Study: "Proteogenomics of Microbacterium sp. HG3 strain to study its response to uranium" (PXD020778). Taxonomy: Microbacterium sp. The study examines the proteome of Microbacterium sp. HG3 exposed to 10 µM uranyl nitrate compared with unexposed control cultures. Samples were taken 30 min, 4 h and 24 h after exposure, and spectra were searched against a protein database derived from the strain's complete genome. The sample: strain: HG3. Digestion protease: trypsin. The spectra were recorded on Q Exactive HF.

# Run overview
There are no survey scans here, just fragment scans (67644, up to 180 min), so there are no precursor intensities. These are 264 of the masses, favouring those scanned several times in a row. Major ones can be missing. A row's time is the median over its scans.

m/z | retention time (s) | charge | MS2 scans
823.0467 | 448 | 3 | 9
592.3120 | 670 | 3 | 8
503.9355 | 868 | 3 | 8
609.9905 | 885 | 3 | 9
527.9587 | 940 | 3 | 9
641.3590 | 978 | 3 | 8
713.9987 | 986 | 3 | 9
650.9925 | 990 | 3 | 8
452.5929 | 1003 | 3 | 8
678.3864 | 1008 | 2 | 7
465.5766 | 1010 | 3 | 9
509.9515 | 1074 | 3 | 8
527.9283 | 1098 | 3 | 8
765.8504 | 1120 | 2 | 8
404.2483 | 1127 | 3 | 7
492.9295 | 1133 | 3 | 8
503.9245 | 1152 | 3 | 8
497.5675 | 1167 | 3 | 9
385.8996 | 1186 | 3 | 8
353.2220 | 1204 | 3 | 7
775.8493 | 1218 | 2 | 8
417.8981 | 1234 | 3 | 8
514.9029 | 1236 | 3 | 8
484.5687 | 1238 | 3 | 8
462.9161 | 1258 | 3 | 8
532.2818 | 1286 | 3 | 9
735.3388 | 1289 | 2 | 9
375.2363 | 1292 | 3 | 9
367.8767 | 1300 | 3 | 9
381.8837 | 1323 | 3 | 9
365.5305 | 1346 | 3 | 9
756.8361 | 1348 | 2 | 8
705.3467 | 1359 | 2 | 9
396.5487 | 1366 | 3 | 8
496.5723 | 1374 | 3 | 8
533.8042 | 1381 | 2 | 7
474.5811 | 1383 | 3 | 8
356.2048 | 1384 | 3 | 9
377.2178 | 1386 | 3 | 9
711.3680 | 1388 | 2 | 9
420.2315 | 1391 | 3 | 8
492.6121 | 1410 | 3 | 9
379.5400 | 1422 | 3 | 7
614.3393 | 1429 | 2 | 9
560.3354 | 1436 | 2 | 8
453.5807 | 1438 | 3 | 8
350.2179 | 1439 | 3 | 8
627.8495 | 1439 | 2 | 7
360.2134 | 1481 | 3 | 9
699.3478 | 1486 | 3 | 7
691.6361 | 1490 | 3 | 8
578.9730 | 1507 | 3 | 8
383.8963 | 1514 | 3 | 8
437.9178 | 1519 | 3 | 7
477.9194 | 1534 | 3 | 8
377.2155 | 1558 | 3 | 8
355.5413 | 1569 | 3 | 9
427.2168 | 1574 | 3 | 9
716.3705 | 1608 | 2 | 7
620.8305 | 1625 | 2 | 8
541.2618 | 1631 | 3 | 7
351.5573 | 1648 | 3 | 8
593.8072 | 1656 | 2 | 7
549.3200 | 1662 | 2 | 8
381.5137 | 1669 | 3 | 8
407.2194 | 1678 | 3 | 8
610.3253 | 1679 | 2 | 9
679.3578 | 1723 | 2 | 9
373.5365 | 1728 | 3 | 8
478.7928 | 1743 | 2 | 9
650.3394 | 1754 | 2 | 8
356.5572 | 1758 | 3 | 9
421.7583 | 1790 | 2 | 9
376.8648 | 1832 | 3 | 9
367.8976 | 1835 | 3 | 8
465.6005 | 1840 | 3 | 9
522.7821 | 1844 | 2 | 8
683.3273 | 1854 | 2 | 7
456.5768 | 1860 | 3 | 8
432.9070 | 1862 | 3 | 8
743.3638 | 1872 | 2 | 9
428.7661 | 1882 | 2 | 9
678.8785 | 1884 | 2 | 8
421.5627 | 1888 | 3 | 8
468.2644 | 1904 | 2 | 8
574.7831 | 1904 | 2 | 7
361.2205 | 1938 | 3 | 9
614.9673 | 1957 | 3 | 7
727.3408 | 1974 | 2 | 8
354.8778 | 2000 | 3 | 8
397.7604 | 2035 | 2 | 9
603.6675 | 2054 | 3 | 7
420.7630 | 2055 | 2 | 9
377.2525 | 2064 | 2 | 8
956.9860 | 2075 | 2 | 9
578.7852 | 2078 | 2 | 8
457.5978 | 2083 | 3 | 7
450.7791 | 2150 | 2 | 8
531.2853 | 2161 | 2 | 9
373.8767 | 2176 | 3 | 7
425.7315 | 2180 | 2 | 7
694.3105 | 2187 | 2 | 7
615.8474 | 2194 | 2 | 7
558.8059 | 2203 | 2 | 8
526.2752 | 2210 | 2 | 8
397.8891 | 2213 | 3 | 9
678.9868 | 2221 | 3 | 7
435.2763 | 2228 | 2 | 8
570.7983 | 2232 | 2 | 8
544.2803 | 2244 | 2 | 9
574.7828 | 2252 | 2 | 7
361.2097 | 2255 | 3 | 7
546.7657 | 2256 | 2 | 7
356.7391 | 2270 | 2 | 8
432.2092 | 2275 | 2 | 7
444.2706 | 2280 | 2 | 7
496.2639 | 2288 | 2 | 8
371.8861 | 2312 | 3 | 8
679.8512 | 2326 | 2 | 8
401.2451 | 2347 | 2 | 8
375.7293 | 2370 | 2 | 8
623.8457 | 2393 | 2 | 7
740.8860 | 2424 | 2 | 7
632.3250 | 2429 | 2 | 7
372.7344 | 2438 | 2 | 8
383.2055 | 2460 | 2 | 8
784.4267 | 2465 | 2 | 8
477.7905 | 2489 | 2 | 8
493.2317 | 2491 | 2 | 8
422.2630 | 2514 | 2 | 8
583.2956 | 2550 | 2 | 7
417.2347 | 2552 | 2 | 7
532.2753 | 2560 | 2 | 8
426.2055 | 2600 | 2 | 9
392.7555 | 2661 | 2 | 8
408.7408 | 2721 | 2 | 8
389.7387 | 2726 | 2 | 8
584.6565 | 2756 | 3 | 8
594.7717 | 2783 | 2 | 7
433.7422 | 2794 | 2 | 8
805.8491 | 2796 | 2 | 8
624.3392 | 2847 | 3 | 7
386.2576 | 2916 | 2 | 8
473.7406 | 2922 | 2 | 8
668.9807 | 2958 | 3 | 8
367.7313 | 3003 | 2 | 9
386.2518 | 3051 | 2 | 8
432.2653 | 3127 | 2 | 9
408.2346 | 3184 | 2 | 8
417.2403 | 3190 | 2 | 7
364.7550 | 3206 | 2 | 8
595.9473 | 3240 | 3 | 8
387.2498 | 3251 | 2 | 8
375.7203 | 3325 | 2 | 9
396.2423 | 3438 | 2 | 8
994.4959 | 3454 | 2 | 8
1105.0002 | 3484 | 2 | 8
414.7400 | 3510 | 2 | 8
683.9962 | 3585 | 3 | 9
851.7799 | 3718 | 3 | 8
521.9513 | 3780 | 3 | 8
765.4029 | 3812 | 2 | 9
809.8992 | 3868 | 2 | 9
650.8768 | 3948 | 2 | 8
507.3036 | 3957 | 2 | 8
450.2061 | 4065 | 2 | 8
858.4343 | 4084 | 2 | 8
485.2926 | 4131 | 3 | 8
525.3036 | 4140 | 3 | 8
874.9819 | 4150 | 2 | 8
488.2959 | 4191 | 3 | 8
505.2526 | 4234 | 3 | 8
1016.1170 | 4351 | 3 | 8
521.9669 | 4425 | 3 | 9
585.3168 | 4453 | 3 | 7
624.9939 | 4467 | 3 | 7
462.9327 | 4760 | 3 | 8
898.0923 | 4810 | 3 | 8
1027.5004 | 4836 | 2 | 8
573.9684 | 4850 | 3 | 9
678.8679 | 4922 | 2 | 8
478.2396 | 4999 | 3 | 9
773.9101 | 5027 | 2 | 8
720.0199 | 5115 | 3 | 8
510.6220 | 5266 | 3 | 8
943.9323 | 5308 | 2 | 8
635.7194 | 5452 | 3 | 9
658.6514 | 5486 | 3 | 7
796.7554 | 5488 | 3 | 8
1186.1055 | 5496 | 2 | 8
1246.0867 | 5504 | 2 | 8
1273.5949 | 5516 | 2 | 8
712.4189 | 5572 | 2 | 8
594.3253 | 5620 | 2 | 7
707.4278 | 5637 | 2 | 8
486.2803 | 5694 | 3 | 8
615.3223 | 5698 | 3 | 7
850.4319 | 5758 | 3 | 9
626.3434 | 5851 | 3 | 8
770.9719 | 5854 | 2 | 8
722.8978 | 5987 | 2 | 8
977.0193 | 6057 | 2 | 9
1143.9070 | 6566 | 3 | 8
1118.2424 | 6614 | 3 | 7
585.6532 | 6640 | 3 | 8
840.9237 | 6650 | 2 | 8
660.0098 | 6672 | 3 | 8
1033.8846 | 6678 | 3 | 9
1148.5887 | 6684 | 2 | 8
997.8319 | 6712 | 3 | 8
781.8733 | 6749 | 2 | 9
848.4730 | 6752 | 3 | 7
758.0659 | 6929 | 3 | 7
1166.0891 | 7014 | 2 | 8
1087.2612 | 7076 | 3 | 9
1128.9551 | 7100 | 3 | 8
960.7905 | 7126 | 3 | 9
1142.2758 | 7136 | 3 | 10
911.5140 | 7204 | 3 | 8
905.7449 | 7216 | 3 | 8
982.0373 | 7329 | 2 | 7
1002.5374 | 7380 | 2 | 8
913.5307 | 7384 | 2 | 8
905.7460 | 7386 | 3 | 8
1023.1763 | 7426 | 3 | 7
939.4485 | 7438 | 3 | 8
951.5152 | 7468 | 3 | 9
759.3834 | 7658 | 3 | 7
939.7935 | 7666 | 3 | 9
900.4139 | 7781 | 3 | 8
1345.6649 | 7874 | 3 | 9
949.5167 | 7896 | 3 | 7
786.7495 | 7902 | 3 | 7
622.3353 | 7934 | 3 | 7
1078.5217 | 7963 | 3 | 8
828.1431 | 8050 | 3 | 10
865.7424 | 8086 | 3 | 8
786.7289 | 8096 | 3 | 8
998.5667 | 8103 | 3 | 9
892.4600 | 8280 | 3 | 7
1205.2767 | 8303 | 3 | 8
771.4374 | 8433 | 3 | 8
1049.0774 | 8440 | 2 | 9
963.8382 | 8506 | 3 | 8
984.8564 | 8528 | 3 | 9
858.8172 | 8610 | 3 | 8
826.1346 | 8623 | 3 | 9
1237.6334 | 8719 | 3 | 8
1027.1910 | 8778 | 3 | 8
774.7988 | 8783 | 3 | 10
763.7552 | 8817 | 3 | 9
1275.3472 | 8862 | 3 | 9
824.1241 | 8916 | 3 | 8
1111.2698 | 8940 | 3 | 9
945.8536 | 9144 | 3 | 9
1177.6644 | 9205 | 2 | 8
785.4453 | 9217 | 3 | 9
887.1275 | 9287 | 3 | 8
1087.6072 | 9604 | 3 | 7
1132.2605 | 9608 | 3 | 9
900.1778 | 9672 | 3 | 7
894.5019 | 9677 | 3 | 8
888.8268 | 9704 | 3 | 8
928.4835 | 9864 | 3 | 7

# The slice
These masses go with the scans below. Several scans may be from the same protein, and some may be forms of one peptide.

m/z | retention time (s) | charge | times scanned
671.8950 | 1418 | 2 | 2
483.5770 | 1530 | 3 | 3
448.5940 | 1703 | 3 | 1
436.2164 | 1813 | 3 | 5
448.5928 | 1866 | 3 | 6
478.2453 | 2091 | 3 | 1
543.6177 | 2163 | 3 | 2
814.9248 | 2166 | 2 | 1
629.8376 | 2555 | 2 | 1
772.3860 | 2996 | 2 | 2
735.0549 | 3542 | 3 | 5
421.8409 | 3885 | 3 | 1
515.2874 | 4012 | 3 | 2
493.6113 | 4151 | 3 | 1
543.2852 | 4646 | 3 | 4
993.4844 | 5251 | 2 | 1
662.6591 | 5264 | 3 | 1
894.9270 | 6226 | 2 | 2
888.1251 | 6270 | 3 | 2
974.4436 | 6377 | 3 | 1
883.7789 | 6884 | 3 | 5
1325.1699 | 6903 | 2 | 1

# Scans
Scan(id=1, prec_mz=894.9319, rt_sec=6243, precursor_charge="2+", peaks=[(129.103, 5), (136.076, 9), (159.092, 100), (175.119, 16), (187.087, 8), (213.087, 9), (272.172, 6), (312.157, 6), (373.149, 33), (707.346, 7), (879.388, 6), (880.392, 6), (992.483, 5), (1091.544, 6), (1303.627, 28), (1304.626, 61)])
Candidate peptides:
* ADWIPDVLGDEFQQR, probability 0.99
Interpreted peaks: {"159.092": "W immonium", "175.119": "y(1)", "213.087": "int PD", "312.157": "int PDV", "373.149": "b(3)", "707.346": "y(5)", "879.388": "y(7)", "880.392": "y(7) isotope", "992.483": "y(8)", "1091.544": "y(9)", "1303.627": "y(11)"}

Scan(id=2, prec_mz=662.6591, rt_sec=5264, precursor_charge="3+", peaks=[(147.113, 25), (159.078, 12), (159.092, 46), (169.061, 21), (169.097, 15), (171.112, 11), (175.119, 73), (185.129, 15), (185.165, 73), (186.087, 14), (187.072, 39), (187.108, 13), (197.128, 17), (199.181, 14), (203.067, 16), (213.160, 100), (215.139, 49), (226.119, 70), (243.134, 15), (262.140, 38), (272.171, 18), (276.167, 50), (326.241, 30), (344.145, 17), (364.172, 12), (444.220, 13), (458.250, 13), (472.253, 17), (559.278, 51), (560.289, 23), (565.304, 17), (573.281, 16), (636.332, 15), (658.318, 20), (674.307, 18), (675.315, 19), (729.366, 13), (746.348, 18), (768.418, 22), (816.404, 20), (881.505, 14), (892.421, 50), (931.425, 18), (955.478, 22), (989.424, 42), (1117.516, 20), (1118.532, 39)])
Candidate peptides:
* GGGEALESVALADSGVDWPR, probability 0.90
Interpreted peaks: {"159.092": "W immonium", "175.119": "y(1)", "272.171": "y(2)", "458.250": "y(3)", "573.281": "y(4)", "729.366": "y(6)", "816.404": "y(7)", "931.425": "y(8)"}

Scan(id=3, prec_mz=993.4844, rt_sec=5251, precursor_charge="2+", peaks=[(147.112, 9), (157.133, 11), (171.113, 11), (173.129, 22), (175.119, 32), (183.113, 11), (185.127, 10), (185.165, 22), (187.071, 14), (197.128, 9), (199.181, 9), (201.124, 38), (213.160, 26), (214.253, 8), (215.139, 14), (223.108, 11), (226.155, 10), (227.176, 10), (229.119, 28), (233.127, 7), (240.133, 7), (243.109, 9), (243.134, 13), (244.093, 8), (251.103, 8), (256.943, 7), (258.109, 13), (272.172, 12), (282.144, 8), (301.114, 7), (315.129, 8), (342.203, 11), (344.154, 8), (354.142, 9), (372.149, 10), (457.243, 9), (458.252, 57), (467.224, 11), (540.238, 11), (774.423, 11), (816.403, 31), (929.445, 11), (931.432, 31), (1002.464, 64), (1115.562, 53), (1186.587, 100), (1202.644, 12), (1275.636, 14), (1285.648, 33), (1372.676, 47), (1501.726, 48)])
The same neutral mass as scan 2, at another charge and at about the same time. The peaks in common include scan 2's y(1), y(2), y(3), y(7) and y(8).
Candidate peptides:
* GGGEALESVALADSGVDWPR, probability 0.99
Interpreted peaks: {"157.133": "int AL-CO", "171.113": "int VA", "175.119": "y(1)", "185.127": "int AL", "187.071": "int GE", "215.139": "int LE-CO", "243.134": "int LE", "244.093": "int GGE", "258.109": "int GEA", "272.172": "y(2)", "301.114": "b(4)", "315.129": "int GGEA", "344.154": "a(5)", "354.142": "b(5)-H2O", "372.149": "b(5)", "458.252": "y(3)", "467.224": "b(6)-H2O", "816.403": "y(7)", "931.432": "y(8)", "1002.464": "y(9)", "1115.562": "y(10)", "1186.587": "y(11)", "1285.648": "y(12)", "1372.676": "y(13)", "1501.726": "y(14)"}

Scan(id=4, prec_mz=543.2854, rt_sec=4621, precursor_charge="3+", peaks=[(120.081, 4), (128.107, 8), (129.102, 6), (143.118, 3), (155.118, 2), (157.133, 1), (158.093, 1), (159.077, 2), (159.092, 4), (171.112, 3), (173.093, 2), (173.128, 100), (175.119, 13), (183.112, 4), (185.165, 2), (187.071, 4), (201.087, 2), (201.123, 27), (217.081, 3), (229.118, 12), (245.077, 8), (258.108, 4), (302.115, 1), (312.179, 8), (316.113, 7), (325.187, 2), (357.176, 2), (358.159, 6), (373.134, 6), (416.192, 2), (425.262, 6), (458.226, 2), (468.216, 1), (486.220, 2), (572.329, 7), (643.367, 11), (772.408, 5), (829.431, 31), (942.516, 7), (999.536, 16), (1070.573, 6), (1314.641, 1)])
Candidate peptides:
* TVLDEAGLGEAFLHR, probability 0.99
Interpreted peaks: {"120.081": "F immonium", "143.118": "int GL-CO", "158.093": "y(1)-NH3", "159.077": "int GE-CO", "171.112": "int GL", "173.093": "int EA-CO", "173.128": "a(2)", "175.119": "y(1)", "183.112": "b(2)-H2O", "187.071": "int GE", "201.087": "int EA", "201.123": "b(2)", "217.081": "int DE-CO", "229.118": "int LD", "245.077": "int DE", "258.108": "int EAG", "312.179": "y(2)", "316.113": "int DEA", "357.176": "int GLGE", "358.159": "int LDE", "373.134": "int DEAG", "425.262": "y(3)", "572.329": "y(4)", "643.367": "y(5)", "772.408": "y(6)", "829.431": "y(7)", "942.516": "y(8)", "999.536": "y(9)", "1070.573": "y(10)", "1314.641": "y(12)"}

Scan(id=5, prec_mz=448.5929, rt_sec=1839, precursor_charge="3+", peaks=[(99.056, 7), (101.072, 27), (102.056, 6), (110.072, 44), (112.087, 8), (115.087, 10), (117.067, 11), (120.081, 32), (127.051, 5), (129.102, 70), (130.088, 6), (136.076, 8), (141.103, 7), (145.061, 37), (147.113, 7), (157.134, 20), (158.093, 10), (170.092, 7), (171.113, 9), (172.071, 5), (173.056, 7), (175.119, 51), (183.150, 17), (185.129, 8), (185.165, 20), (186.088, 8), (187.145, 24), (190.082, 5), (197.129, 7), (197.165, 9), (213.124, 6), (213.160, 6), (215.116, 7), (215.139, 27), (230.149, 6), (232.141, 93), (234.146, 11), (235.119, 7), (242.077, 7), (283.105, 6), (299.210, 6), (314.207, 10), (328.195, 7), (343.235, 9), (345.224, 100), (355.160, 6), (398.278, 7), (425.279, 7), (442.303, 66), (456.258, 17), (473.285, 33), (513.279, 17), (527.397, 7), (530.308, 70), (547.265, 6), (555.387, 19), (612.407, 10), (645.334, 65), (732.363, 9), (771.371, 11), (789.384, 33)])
Candidate peptides:
* KTLVLGSN(+0.98)GQLGR, probability 0.99
Interpreted peaks: {"101.072": "Q immonium", "112.087": "R-NH3 immonium", "117.067": "int GS-CO", "127.051": "int GS-H2O", "145.061": "int GS", "158.093": "y(1)-NH3", "171.113": "int LG", "173.056": "int N(+0.98)G", "175.119": "y(1)", "185.165": "int LV-CO", "186.088": "int GQ", "187.145": "int TL-CO", "197.129": "int TL-H2O", "213.124": "b(2)-NH3", "213.160": "int LV", "215.116": "y(2)-NH3", "215.139": "int TL", "230.149": "b(2)", "232.141": "y(2)", "314.207": "int TLV", "328.195": "y(3)-NH3", "343.235": "b(3)", "345.224": "y(3)", "425.279": "b(4)-NH3", "442.303": "b(4)", "456.258": "y(4)-NH3", "473.285": "y(4)", "513.279": "y(5)-NH3", "530.308": "y(5)", "555.387": "b(5)", "612.407": "b(6)", "645.334": "y(6)", "732.363": "y(7)", "771.371": "y(8)-H2O", "789.384": "y(8)"}

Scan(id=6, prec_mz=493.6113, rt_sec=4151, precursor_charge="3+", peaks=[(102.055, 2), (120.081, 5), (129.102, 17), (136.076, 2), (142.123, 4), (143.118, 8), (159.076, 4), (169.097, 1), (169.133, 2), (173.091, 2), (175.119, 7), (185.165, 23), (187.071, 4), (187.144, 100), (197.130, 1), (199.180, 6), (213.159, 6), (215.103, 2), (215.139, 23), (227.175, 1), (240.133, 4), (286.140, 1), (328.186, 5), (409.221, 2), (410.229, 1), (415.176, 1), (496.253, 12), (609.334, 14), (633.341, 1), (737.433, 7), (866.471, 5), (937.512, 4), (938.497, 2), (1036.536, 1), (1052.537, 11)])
Candidate peptides:
* TLLVDAEKLSSFR, probability 0.99
Interpreted peaks: {"102.055": "E immonium", "120.081": "F immonium", "159.076": "int DA-CO", "175.119": "y(1)", "185.165": "int LV-CO", "187.071": "int DA", "187.144": "a(2)", "197.130": "b(2)-H2O", "199.180": "int LL-CO", "213.159": "int LV", "215.103": "int VD", "215.139": "b(2)", "227.175": "int LL", "286.140": "int VDA", "328.186": "int LVD", "409.221": "y(3)", "496.253": "y(4)", "609.334": "y(5)", "737.433": "y(6)", "866.471": "y(7)", "937.512": "y(8)", "1052.537": "y(9)"}

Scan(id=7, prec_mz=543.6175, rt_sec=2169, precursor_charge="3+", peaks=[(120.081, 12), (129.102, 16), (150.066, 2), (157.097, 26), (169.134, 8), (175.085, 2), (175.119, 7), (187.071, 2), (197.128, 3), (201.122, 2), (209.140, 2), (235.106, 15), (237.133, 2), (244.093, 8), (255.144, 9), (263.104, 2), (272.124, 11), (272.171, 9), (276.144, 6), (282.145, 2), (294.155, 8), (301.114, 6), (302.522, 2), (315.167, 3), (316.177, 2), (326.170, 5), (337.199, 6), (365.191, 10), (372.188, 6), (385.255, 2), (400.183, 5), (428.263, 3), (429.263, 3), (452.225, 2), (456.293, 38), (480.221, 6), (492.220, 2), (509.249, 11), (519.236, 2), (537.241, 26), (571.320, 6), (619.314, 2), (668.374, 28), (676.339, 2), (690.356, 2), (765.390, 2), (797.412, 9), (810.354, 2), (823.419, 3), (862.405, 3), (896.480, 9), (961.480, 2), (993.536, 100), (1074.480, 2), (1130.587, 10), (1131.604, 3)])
Candidate peptides:
* VGDAGVHPVEPDALPR, probability 0.99
Interpreted peaks: {"129.102": "a(2)", "157.097": "b(2)", "169.134": "int PV-CO", "175.119": "y(1)", "187.071": "int DA", "197.128": "int PV", "209.140": "int VH-CO", "237.133": "int VH", "244.093": "int GDA", "255.144": "y(2)-NH3", "272.124": "b(3)", "272.171": "y(2)", "294.155": "int GVH", "301.114": "int GDAG", "326.170": "int PVE", "365.191": "int AGVH", "372.188": "a(5)", "385.255": "y(3)", "400.183": "b(5)", "456.293": "y(4)", "571.320": "y(5)", "668.374": "y(6)", "765.390": "y(15) 2+", "797.412": "y(7)", "896.480": "y(8)", "961.480": "b(10)", "993.536": "y(9)", "1130.587": "y(10)"}

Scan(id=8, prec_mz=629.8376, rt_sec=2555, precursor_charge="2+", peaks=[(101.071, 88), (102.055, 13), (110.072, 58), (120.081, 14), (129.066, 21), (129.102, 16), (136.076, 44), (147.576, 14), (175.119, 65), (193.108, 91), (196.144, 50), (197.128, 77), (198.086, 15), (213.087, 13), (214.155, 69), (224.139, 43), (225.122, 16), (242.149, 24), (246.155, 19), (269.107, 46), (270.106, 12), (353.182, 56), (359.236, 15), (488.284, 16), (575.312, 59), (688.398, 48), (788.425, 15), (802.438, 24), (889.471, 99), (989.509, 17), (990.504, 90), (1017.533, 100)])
Candidate peptides:
* QLQSNLSELAR, probability 0.90
Protein: Flagellin (NMQ05_05165, A0ACD4B9D5, Microbacterium maritypicum)
Interpreted peaks: {"101.071": "a(1)", "102.055": "E immonium", "175.119": "y(1)", "214.155": "a(2)", "224.139": "b(2)-H2O", "225.122": "b(2)-NH3", "242.149": "b(2)", "246.155": "y(2)", "353.182": "b(3)-NH3", "359.236": "y(3)", "488.284": "y(4)", "575.312": "y(5)", "688.398": "y(6)", "802.438": "y(7)", "889.471": "y(8)", "1017.533": "y(9)"}

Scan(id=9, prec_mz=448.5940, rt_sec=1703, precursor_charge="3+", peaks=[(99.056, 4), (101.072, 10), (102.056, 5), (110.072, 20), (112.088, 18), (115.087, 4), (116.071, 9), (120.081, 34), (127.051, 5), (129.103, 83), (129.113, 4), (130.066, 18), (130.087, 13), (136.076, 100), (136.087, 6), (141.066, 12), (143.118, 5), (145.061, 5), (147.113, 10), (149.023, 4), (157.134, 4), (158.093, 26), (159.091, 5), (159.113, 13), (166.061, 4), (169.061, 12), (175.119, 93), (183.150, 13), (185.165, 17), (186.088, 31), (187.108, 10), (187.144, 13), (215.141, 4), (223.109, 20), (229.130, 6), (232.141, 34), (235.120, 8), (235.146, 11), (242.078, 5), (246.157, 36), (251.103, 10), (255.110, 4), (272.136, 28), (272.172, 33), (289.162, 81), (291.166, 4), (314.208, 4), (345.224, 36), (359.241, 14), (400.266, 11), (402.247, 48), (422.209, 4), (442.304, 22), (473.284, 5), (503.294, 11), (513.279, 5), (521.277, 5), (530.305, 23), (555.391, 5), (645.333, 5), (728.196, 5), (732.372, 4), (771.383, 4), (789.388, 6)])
The same precursor as scan 5, but 2 min earlier. Shared peaks include that scan's y(1), y(2), y(3), y(4), y(5), y(6), y(7) and y(8).
Candidate peptides:
* KTLVLGSN(+0.98)GQLGR, probability 0.99
Interpreted peaks: {"101.072": "Q immonium", "112.088": "R-NH3 immonium", "129.113": "R immonium", "158.093": "y(1)-NH3", "175.119": "y(1)", "232.141": "y(2)", "314.208": "int TLV", "345.224": "y(3)", "442.304": "b(4)", "473.284": "y(4)", "513.279": "y(5)-NH3", "530.305": "y(5)", "555.391": "b(5)", "645.333": "y(6)", "732.372": "y(7)", "771.383": "y(8)-H2O", "789.388": "y(8)"}

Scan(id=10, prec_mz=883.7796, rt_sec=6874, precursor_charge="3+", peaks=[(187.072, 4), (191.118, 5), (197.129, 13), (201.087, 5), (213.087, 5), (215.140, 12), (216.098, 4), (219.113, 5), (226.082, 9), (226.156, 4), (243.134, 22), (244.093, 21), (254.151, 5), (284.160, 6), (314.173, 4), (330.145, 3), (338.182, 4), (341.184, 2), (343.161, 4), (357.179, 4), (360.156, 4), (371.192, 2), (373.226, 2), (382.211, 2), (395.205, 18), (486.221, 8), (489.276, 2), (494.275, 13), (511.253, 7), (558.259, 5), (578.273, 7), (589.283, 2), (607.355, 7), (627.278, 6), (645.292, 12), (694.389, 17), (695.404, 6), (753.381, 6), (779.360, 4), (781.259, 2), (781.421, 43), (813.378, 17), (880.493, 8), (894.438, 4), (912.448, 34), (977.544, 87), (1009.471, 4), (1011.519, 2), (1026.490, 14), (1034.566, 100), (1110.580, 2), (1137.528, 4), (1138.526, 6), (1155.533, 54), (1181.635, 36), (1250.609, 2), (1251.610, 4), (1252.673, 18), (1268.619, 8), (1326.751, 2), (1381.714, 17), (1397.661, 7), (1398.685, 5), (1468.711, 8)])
Candidate peptides:
* FPDPTSPAVNEIEAFGPVSSIVGYR, probability 0.98
Interpreted peaks: {"191.118": "int AF-CO", "197.129": "int PV", "201.087": "int EA", "213.087": "int PD", "215.140": "int EI-CO", "216.098": "int NE-CO", "219.113": "int AF", "226.082": "int NE-H2O", "243.134": "int EI", "244.093": "int NE", "254.151": "int GPV", "284.160": "int PVS", "314.173": "int IEA", "338.182": "y(2)", "341.184": "int GPVS", "343.161": "int VNE", "357.179": "int NEI", "360.156": "b(3)", "371.192": "int PVSS", "382.211": "y(7)-H2O 2+", "395.205": "y(3)", "486.221": "int NEIE", "489.276": "y(9) 2+", "494.275": "y(4)", "511.253": "int PAVNE", "558.259": "b(5)", "607.355": "y(5)", "627.278": "b(6)-H2O", "645.292": "b(6)", "694.389": "y(6)", "781.421": "y(7)", "813.378": "b(8)", "880.493": "y(8)", "894.438": "b(9)-H2O", "912.448": "b(9)", "977.544": "y(9)", "1009.471": "b(10)-NH3", "1026.490": "b(10)", "1034.566": "y(10)", "1137.528": "b(11)-H2O", "1155.533": "b(11)", "1181.635": "y(11)", "1250.609": "b(12)-H2O", "1252.673": "y(12)", "1268.619": "b(12)", "1381.714": "y(13)", "1397.661": "b(13)", "1468.711": "b(14)"}

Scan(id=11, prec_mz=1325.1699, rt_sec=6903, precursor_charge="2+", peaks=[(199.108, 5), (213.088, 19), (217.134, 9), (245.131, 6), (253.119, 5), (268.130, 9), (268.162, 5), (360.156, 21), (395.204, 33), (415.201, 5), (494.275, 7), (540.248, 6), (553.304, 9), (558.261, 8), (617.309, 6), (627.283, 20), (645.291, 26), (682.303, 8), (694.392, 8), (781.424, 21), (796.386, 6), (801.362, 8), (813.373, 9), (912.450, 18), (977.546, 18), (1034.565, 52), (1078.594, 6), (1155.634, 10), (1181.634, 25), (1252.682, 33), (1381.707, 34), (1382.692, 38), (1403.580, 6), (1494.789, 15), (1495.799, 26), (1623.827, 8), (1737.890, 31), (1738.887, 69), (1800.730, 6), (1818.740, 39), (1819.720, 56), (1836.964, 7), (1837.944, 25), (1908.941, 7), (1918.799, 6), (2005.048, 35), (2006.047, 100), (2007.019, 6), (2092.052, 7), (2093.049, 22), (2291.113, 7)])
Same neutral mass as scan 10, in a different charge state and at about the same time. The peaks in common include scan 10's y(4), y(6), y(7), y(9), y(10), y(11), y(12) and y(13).
Candidate peptides:
* FPDPTSPAVNEIEAFGPVSSIVGYR, probability 0.99
Interpreted peaks: {"199.108": "int PT", "213.088": "int PD", "217.134": "a(2)", "245.131": "b(2)", "360.156": "b(3)", "395.204": "y(3)", "494.275": "y(4)", "540.248": "b(5)-H2O", "553.304": "int PTSPAV", "558.261": "b(5)", "627.283": "b(6)-H2O", "645.291": "b(6)", "694.392": "y(6)", "781.424": "y(7)", "813.373": "b(8)", "912.450": "b(9)", "977.546": "y(9)", "1034.565": "y(10)", "1181.634": "y(11)", "1252.682": "y(12)", "1381.707": "y(13)", "1494.789": "y(14)", "1495.799": "y(14) isotope", "1623.827": "y(15)", "1737.890": "y(16)", "1836.964": "y(17)", "2005.048": "y(19)", "2092.052": "y(20)"}

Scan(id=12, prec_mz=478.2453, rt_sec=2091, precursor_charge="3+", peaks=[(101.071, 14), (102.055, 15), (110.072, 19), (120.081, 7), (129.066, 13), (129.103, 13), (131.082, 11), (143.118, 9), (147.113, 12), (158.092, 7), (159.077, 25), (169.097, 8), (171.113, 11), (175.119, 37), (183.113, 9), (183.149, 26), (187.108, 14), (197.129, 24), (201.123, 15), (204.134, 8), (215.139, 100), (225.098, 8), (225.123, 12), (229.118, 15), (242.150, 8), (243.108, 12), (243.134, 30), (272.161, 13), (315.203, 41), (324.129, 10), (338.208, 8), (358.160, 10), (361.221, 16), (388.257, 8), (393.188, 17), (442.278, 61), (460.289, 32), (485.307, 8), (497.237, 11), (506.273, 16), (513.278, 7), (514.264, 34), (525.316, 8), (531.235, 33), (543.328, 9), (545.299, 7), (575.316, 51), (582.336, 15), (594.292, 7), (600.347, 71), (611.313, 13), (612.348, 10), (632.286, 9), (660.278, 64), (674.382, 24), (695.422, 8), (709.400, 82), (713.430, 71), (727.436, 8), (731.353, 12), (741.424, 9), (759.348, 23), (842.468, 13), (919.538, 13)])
Candidate peptides:
* RMGADEVVDVSVR, probability 0.99
Protein: L-threonine 3-dehydrogenase (F6W70_09925, A0AAD3X5K5, Microbacterium maritypicum)
Interpreted peaks: {"102.055": "E immonium", "158.092": "y(1)-NH3", "175.119": "y(1)", "361.221": "y(3)", "442.278": "y(4)-H2O", "460.289": "y(4)", "531.235": "b(5)", "575.316": "y(5)", "632.286": "a(6)", "660.278": "b(6)", "674.382": "y(6)", "731.353": "a(7)", "759.348": "b(7)"}
Probable second peptide in the scan: TGLQNPLPSHALGK, 3+, precursor 478.27. Ions: y(1) 147.113, b(2) 159.077, y(2) 204.134, b(3) 272.161, y(4) 388.257, b(5) 514.264, y(5) 525.316, b(6) 611.313, y(6) 612.348, y(7) 709.400, y(9) 919.538

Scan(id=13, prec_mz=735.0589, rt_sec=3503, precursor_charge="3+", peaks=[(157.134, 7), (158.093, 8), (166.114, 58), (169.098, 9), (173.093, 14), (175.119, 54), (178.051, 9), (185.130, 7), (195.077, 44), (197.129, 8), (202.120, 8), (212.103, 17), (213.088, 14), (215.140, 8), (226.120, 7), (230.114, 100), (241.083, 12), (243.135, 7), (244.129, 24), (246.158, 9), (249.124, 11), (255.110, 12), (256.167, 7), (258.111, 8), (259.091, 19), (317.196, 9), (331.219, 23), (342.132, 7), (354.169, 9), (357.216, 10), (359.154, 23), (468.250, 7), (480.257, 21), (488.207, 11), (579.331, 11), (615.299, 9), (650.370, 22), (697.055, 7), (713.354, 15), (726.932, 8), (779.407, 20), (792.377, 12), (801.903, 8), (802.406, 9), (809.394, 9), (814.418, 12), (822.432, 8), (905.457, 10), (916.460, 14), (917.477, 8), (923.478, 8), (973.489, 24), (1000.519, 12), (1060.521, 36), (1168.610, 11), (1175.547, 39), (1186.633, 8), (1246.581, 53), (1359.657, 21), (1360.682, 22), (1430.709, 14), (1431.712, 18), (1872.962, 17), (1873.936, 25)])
Candidate peptides:
* DRAAVAETVSPALLAEYDRR, probability 0.90
Interpreted peaks: {"158.093": "y(1)-NH3", "166.114": "y(2) 2+", "175.119": "y(1)", "255.110": "b(2)-NH3", "331.219": "y(2)", "713.354": "b(7)", "792.377": "y(6)-NH3", "801.903": "y(14)-NH3 2+", "802.406": "y(14)-NH3 2+ isotope", "809.394": "y(6)", "814.418": "b(8)", "905.457": "y(7)-NH3", "1000.519": "b(10)", "1168.610": "b(12)", "1186.633": "y(10)-NH3", "1872.962": "b(18)"}
Probable second peptide in the scan: TQEELTAALADSGHEAVYAAR, 3+, precursor 735.02. Ions: b(2) 230.114, y(2) 246.158, y(3) 317.196, y(4) 480.257, y(5) 579.331, y(6) 650.370, y(7) 779.407, y(9) 973.489, y(10) 1060.521, y(11) 1175.547, y(12) 1246.581, y(14) 1430.709

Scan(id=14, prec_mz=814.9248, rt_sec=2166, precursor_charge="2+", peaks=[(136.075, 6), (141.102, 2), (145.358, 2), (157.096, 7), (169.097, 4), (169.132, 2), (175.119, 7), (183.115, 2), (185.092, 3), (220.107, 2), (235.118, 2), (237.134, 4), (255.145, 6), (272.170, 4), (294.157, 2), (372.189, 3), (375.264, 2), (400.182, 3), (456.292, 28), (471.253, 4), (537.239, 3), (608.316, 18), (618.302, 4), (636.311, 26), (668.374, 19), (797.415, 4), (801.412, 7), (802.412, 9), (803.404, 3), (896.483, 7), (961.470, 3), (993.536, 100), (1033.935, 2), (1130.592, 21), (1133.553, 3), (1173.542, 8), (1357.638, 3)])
Same neutral mass as scan 7, in a different charge state and at about the same time. The peaks in common include scan 7's y(1), y(2), y(4), y(6), y(7), y(8), y(9) and y(10).
Candidate peptides:
* VGDAGVHPVEPDALPR, probability 0.99
Interpreted peaks: {"157.096": "b(2)", "175.119": "y(1)", "235.118": "int HP", "237.134": "int VH", "255.145": "y(2)-NH3", "272.170": "y(2)", "294.157": "int GVH", "372.189": "a(5)", "400.182": "b(5)", "456.292": "y(4)", "608.316": "a(7)", "618.302": "b(7)-H2O", "636.311": "b(7)", "668.374": "y(6)", "797.415": "y(7)", "896.483": "y(8)", "961.470": "b(10)", "993.536": "y(9)", "1130.592": "y(10)", "1173.542": "b(12)"}

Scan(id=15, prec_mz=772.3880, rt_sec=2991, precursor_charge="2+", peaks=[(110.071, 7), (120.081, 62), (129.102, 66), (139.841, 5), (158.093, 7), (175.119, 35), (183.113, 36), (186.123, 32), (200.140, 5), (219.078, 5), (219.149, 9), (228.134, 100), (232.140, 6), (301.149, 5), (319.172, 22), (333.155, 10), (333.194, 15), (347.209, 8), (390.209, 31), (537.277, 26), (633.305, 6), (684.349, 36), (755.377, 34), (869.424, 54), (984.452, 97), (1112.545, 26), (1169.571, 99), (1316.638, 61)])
Candidate peptides:
* GAVFGKDNAFFASGR, probability 0.99
Interpreted peaks: {"120.081": "F immonium", "158.093": "y(1)-NH3", "175.119": "y(1)", "186.123": "int GK", "200.140": "a(3)", "228.134": "b(3)", "232.140": "y(2)", "301.149": "int GKD", "319.172": "y(3)", "333.155": "int NAF", "333.194": "int FGK", "390.209": "y(4)", "537.277": "y(5)", "684.349": "y(6)", "755.377": "y(7)", "869.424": "y(8)", "984.452": "y(9)", "1112.545": "y(10)", "1169.571": "y(11)", "1316.638": "y(12)"}

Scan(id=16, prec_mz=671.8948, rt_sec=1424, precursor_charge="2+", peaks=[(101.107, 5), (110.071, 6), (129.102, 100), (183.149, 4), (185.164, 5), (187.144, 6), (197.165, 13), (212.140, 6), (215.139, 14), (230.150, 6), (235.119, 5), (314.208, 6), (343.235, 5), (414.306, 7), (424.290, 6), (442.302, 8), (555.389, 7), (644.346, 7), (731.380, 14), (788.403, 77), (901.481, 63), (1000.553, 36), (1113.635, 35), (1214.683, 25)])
Relative to scan 5, the neutral mass is about 0.98 Da lighter. Shared peaks include scan 5's b(2), b(3), b(4) and b(5). Shifted by that mass: that scan's y(6) to 644.346, y(7) to 731.380, y(8) to 788.403.
Candidate peptides:
* KTLVLGSNGQLGR, probability 0.99
Interpreted peaks: {"101.107": "a(1)", "187.144": "int TL-CO", "212.140": "b(2)-H2O", "215.139": "int TL", "230.150": "b(2)", "314.208": "int TLV", "343.235": "b(3)", "414.306": "a(4)", "424.290": "b(4)-H2O", "442.302": "b(4)", "555.389": "b(5)", "644.346": "y(6)", "731.380": "y(7)", "788.403": "y(8)", "901.481": "y(9)", "1000.553": "y(10)", "1113.635": "y(11)", "1214.683": "y(12)"}

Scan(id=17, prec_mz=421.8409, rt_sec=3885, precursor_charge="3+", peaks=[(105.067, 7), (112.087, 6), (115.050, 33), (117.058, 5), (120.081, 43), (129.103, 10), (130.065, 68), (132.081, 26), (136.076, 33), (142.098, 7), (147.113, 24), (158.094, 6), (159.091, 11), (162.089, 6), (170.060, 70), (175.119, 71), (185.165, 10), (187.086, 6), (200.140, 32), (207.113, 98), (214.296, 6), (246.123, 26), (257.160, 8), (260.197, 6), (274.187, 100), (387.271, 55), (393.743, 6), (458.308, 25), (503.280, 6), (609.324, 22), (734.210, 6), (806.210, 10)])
Candidate peptides: unidentified

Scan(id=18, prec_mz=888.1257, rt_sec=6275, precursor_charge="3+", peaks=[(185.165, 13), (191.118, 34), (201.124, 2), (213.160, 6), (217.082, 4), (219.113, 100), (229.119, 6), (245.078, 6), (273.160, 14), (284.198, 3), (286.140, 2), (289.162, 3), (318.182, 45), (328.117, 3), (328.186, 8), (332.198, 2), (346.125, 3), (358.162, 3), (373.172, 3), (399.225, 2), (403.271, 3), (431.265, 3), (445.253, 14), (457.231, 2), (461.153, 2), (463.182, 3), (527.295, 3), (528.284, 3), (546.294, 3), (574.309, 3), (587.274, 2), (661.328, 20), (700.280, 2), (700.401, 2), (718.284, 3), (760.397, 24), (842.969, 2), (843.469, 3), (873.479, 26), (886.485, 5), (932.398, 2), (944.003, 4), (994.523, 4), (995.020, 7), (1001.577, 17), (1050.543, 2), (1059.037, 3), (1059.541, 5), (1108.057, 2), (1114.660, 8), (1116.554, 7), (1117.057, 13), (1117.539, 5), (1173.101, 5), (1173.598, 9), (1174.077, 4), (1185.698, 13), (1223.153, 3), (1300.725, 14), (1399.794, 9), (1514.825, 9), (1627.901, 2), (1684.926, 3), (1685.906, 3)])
Candidate peptides:
* FAVLDETDSGLDVDALKIVSEGVNR, probability 0.99
Interpreted peaks: {"185.165": "int VL-CO", "191.118": "a(2)", "201.124": "int LD-CO", "213.160": "int VL", "217.082": "int TD", "219.113": "b(2)", "229.119": "int LD", "245.078": "int DE", "284.198": "int AVL", "286.140": "int GLD", "289.162": "y(2)", "318.182": "b(3)", "328.117": "int DET-H2O", "328.186": "int VLD", "346.125": "int DET", "358.162": "int LDE", "373.172": "int DSGL", "399.225": "int AVLD", "403.271": "a(4)", "431.265": "b(4)", "445.253": "y(4)", "457.231": "int VLDE", "461.153": "int DETD", "528.284": "b(5)-H2O", "546.294": "b(5)", "661.328": "y(6)", "700.401": "y(13) 2+", "760.397": "y(7)", "842.969": "y(16) 2+", "843.469": "y(16) 2+ isotope", "873.479": "y(8)", "886.485": "y(17) 2+", "944.003": "y(18) 2+", "994.523": "y(19) 2+", "995.020": "y(19) 2+ isotope", "1001.577": "y(9)", "1059.037": "y(20) 2+", "1059.541": "y(20) 2+ isotope", "1114.660": "y(10)", "1116.554": "y(21) 2+", "1117.057": "y(21) 2+ isotope", "1173.101": "y(22) 2+", "1173.598": "y(22) 2+ isotope", "1185.698": "y(11)", "1300.725": "y(12)", "1399.794": "y(13)", "1514.825": "y(14)", "1627.901": "y(15)", "1684.926": "y(16)"}

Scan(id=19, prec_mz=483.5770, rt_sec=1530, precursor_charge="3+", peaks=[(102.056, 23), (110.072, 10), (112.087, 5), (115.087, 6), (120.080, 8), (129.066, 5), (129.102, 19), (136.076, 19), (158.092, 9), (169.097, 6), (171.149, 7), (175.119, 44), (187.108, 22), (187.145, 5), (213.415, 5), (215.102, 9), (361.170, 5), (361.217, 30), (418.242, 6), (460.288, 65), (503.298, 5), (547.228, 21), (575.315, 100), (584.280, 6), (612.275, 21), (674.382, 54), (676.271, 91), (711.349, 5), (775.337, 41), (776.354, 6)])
Relative to scan 12, the neutral mass is about 16.00 Da heavier. Shared peaks include scan 12's y(1), y(3), y(4), y(5) and y(6). Shifted by that mass: scan 12's b(5) to 547.228, b(6) to 676.271, b(7) to 775.337.
Candidate peptides:
* RM(+15.99)GADEVVDVSVR, probability 0.99
Protein: L-threonine 3-dehydrogenase (F6W70_09925, A0AAD3X5K5, Microbacterium maritypicum)
Interpreted peaks: {"102.056": "E immonium", "112.087": "R-NH3 immonium", "129.066": "int GA", "158.092": "y(1)-NH3", "169.097": "int VS-H2O", "175.119": "y(1)", "187.108": "int VS", "215.102": "int VD", "361.170": "b(3)", "361.217": "y(3)", "460.288": "y(4)", "547.228": "b(5)", "575.315": "y(5)", "612.275": "b(6)-CH4SO", "674.382": "y(6)", "676.271": "b(6)", "775.337": "b(7)"}

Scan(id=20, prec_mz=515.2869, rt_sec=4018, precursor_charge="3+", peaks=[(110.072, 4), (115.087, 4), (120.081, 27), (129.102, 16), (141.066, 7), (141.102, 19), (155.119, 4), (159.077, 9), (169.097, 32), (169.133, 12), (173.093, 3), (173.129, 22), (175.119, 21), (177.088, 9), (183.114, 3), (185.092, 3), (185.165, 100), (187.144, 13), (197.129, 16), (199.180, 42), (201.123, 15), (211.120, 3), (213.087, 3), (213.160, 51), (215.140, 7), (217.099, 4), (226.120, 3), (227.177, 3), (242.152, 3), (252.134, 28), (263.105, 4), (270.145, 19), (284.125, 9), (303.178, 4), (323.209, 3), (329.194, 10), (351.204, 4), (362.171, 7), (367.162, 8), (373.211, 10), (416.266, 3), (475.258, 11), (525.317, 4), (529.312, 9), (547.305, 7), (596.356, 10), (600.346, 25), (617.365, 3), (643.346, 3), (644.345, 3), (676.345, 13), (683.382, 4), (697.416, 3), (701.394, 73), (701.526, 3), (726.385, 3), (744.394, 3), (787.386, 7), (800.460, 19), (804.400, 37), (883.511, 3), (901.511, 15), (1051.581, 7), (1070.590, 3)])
Candidate peptides:
* IVFDPATVTARPVAS, probability 0.99
Interpreted peaks: {"120.081": "F immonium", "141.102": "int PA-CO", "159.077": "y(2)-H2O", "169.097": "int PA", "169.133": "int PV-CO", "173.093": "int AT", "173.129": "int TV-CO", "177.088": "y(2)", "183.114": "int TV-H2O", "185.092": "int DP-CO", "185.165": "a(2)", "197.129": "int PV", "201.123": "int TV", "213.087": "int DP", "213.160": "b(2)", "252.134": "int PAT-H2O", "263.105": "int FD", "270.145": "int PAT", "284.125": "int DPA", "329.194": "int TAR", "351.204": "y(7) 2+", "362.171": "int VFD", "373.211": "y(4)", "475.258": "b(4)", "529.312": "y(5)", "600.346": "y(6)", "643.346": "b(6)", "683.382": "y(7)-H2O", "701.394": "y(7)", "726.385": "b(7)-H2O", "744.394": "b(7)", "800.460": "y(8)", "883.511": "y(9)-H2O", "901.511": "y(9)", "1051.581": "y(11)-H2O"}

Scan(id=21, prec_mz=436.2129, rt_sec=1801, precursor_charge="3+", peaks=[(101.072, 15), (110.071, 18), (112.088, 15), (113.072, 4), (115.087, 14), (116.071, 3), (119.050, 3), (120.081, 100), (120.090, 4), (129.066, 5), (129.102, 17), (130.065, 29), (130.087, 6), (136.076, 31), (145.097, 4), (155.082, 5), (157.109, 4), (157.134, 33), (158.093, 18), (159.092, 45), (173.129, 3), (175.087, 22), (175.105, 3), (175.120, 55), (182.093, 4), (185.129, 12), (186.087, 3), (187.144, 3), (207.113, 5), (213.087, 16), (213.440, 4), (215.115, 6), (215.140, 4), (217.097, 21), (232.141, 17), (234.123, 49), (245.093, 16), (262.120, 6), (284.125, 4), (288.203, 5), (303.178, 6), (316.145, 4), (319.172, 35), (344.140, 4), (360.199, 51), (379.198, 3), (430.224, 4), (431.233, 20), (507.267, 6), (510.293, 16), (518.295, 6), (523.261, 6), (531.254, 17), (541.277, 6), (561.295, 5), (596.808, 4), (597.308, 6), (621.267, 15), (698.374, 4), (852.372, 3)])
Candidate peptides:
* NFWTARPDGSR, probability 0.98
Protein: Dehydrogenase (MLI01_16410, A0A4Y4B541, Microbacterium maritypicum)
Interpreted peaks: {"112.088": "R-NH3 immonium", "120.081": "F immonium", "157.109": "y(1)-H2O", "158.093": "y(1)-NH3", "159.092": "W immonium", "175.120": "y(1)", "213.087": "int PD", "234.123": "a(2)", "245.093": "b(2)-NH3", "262.120": "b(2)", "319.172": "y(3)", "430.224": "y(8) 2+", "523.261": "y(9) 2+", "531.254": "y(5)"}

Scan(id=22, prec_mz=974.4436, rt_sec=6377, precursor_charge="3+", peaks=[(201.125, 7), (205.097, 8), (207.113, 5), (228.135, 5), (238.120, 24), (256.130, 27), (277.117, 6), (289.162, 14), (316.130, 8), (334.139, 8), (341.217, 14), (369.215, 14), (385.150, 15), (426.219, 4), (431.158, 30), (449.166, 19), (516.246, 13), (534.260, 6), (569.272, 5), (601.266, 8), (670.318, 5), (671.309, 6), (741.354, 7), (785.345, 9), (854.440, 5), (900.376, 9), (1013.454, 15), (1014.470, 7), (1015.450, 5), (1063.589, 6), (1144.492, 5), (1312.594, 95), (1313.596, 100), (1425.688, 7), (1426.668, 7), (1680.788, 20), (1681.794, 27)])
Candidate peptides:
* EGFDIGFEMSGAPSALPAMIDNMNHGGR, probability 0.90
Protein: L-threonine 3-dehydrogenase (F6W70_09925, A0AAD3X5K5, Microbacterium maritypicum)
Interpreted peaks: {"205.097": "y(4)-NH3 2+", "238.120": "int APS-H2O", "256.130": "int APS", "277.117": "int FE", "289.162": "y(3)", "316.130": "b(3)-H2O", "334.139": "b(3)", "369.215": "int PSAL", "426.219": "y(4)", "431.158": "b(4)-H2O", "449.166": "b(4)", "601.266": "b(6)-H2O", "671.309": "y(6)", "785.345": "y(7)", "900.376": "y(8)", "1013.454": "y(9)", "1144.492": "y(10)", "1312.594": "y(12)", "1313.596": "y(12) isotope", "1425.688": "y(13)", "1680.788": "y(16)", "1681.794": "y(16) isotope"}

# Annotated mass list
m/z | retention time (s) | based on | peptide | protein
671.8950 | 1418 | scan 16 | KTLVLGSNGQLGR | -
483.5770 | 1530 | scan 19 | RM(+15.99)GADEVVDVSVR | L-threonine 3-dehydrogenase (A0AAD3X5K5)
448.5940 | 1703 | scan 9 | KTLVLGSN(+0.98)GQLGR | -
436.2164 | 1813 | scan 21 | NFWTARPDGSR | Dehydrogenase (A0A4Y4B541)
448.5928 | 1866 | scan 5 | KTLVLGSN(+0.98)GQLGR | -
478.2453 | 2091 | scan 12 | RMGADEVVDVSVR | L-threonine 3-dehydrogenase (A0AAD3X5K5)
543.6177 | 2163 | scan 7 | VGDAGVHPVEPDALPR | -
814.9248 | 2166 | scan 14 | VGDAGVHPVEPDALPR | -
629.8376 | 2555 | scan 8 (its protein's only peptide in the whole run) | QLQSNLSELAR | Flagellin (A0ACD4B9D5) (rests on one peptide)
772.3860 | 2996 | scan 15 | GAVFGKDNAFFASGR | -
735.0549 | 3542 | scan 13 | DRAAVAETVSPALLAEYDRR | -
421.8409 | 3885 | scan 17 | unknown | -
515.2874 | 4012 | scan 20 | IVFDPATVTARPVAS | -
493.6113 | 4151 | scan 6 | TLLVDAEKLSSFR | -
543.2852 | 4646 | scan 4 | TVLDEAGLGEAFLHR | -
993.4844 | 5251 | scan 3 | GGGEALESVALADSGVDWPR | -
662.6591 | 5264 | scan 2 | GGGEALESVALADSGVDWPR | -
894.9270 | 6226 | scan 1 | ADWIPDVLGDEFQQR | -
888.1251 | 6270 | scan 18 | FAVLDETDSGLDVDALKIVSEGVNR | -
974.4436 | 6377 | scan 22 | EGFDIGFEMSGAPSALPAMIDNMNHGGR | L-threonine 3-dehydrogenase (A0AAD3X5K5)
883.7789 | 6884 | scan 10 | FPDPTSPAVNEIEAFGPVSSIVGYR | -
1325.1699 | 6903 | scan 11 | FPDPTSPAVNEIEAFGPVSSIVGYR | -

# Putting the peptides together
- Scans 12, 19 and 22: 2 peptides of L-threonine 3-dehydrogenase (F6W70_09925, A0AAD3X5K5, Microbacterium maritypicum). These scans cover residues 206-218 and 231-258 of its 347 residues.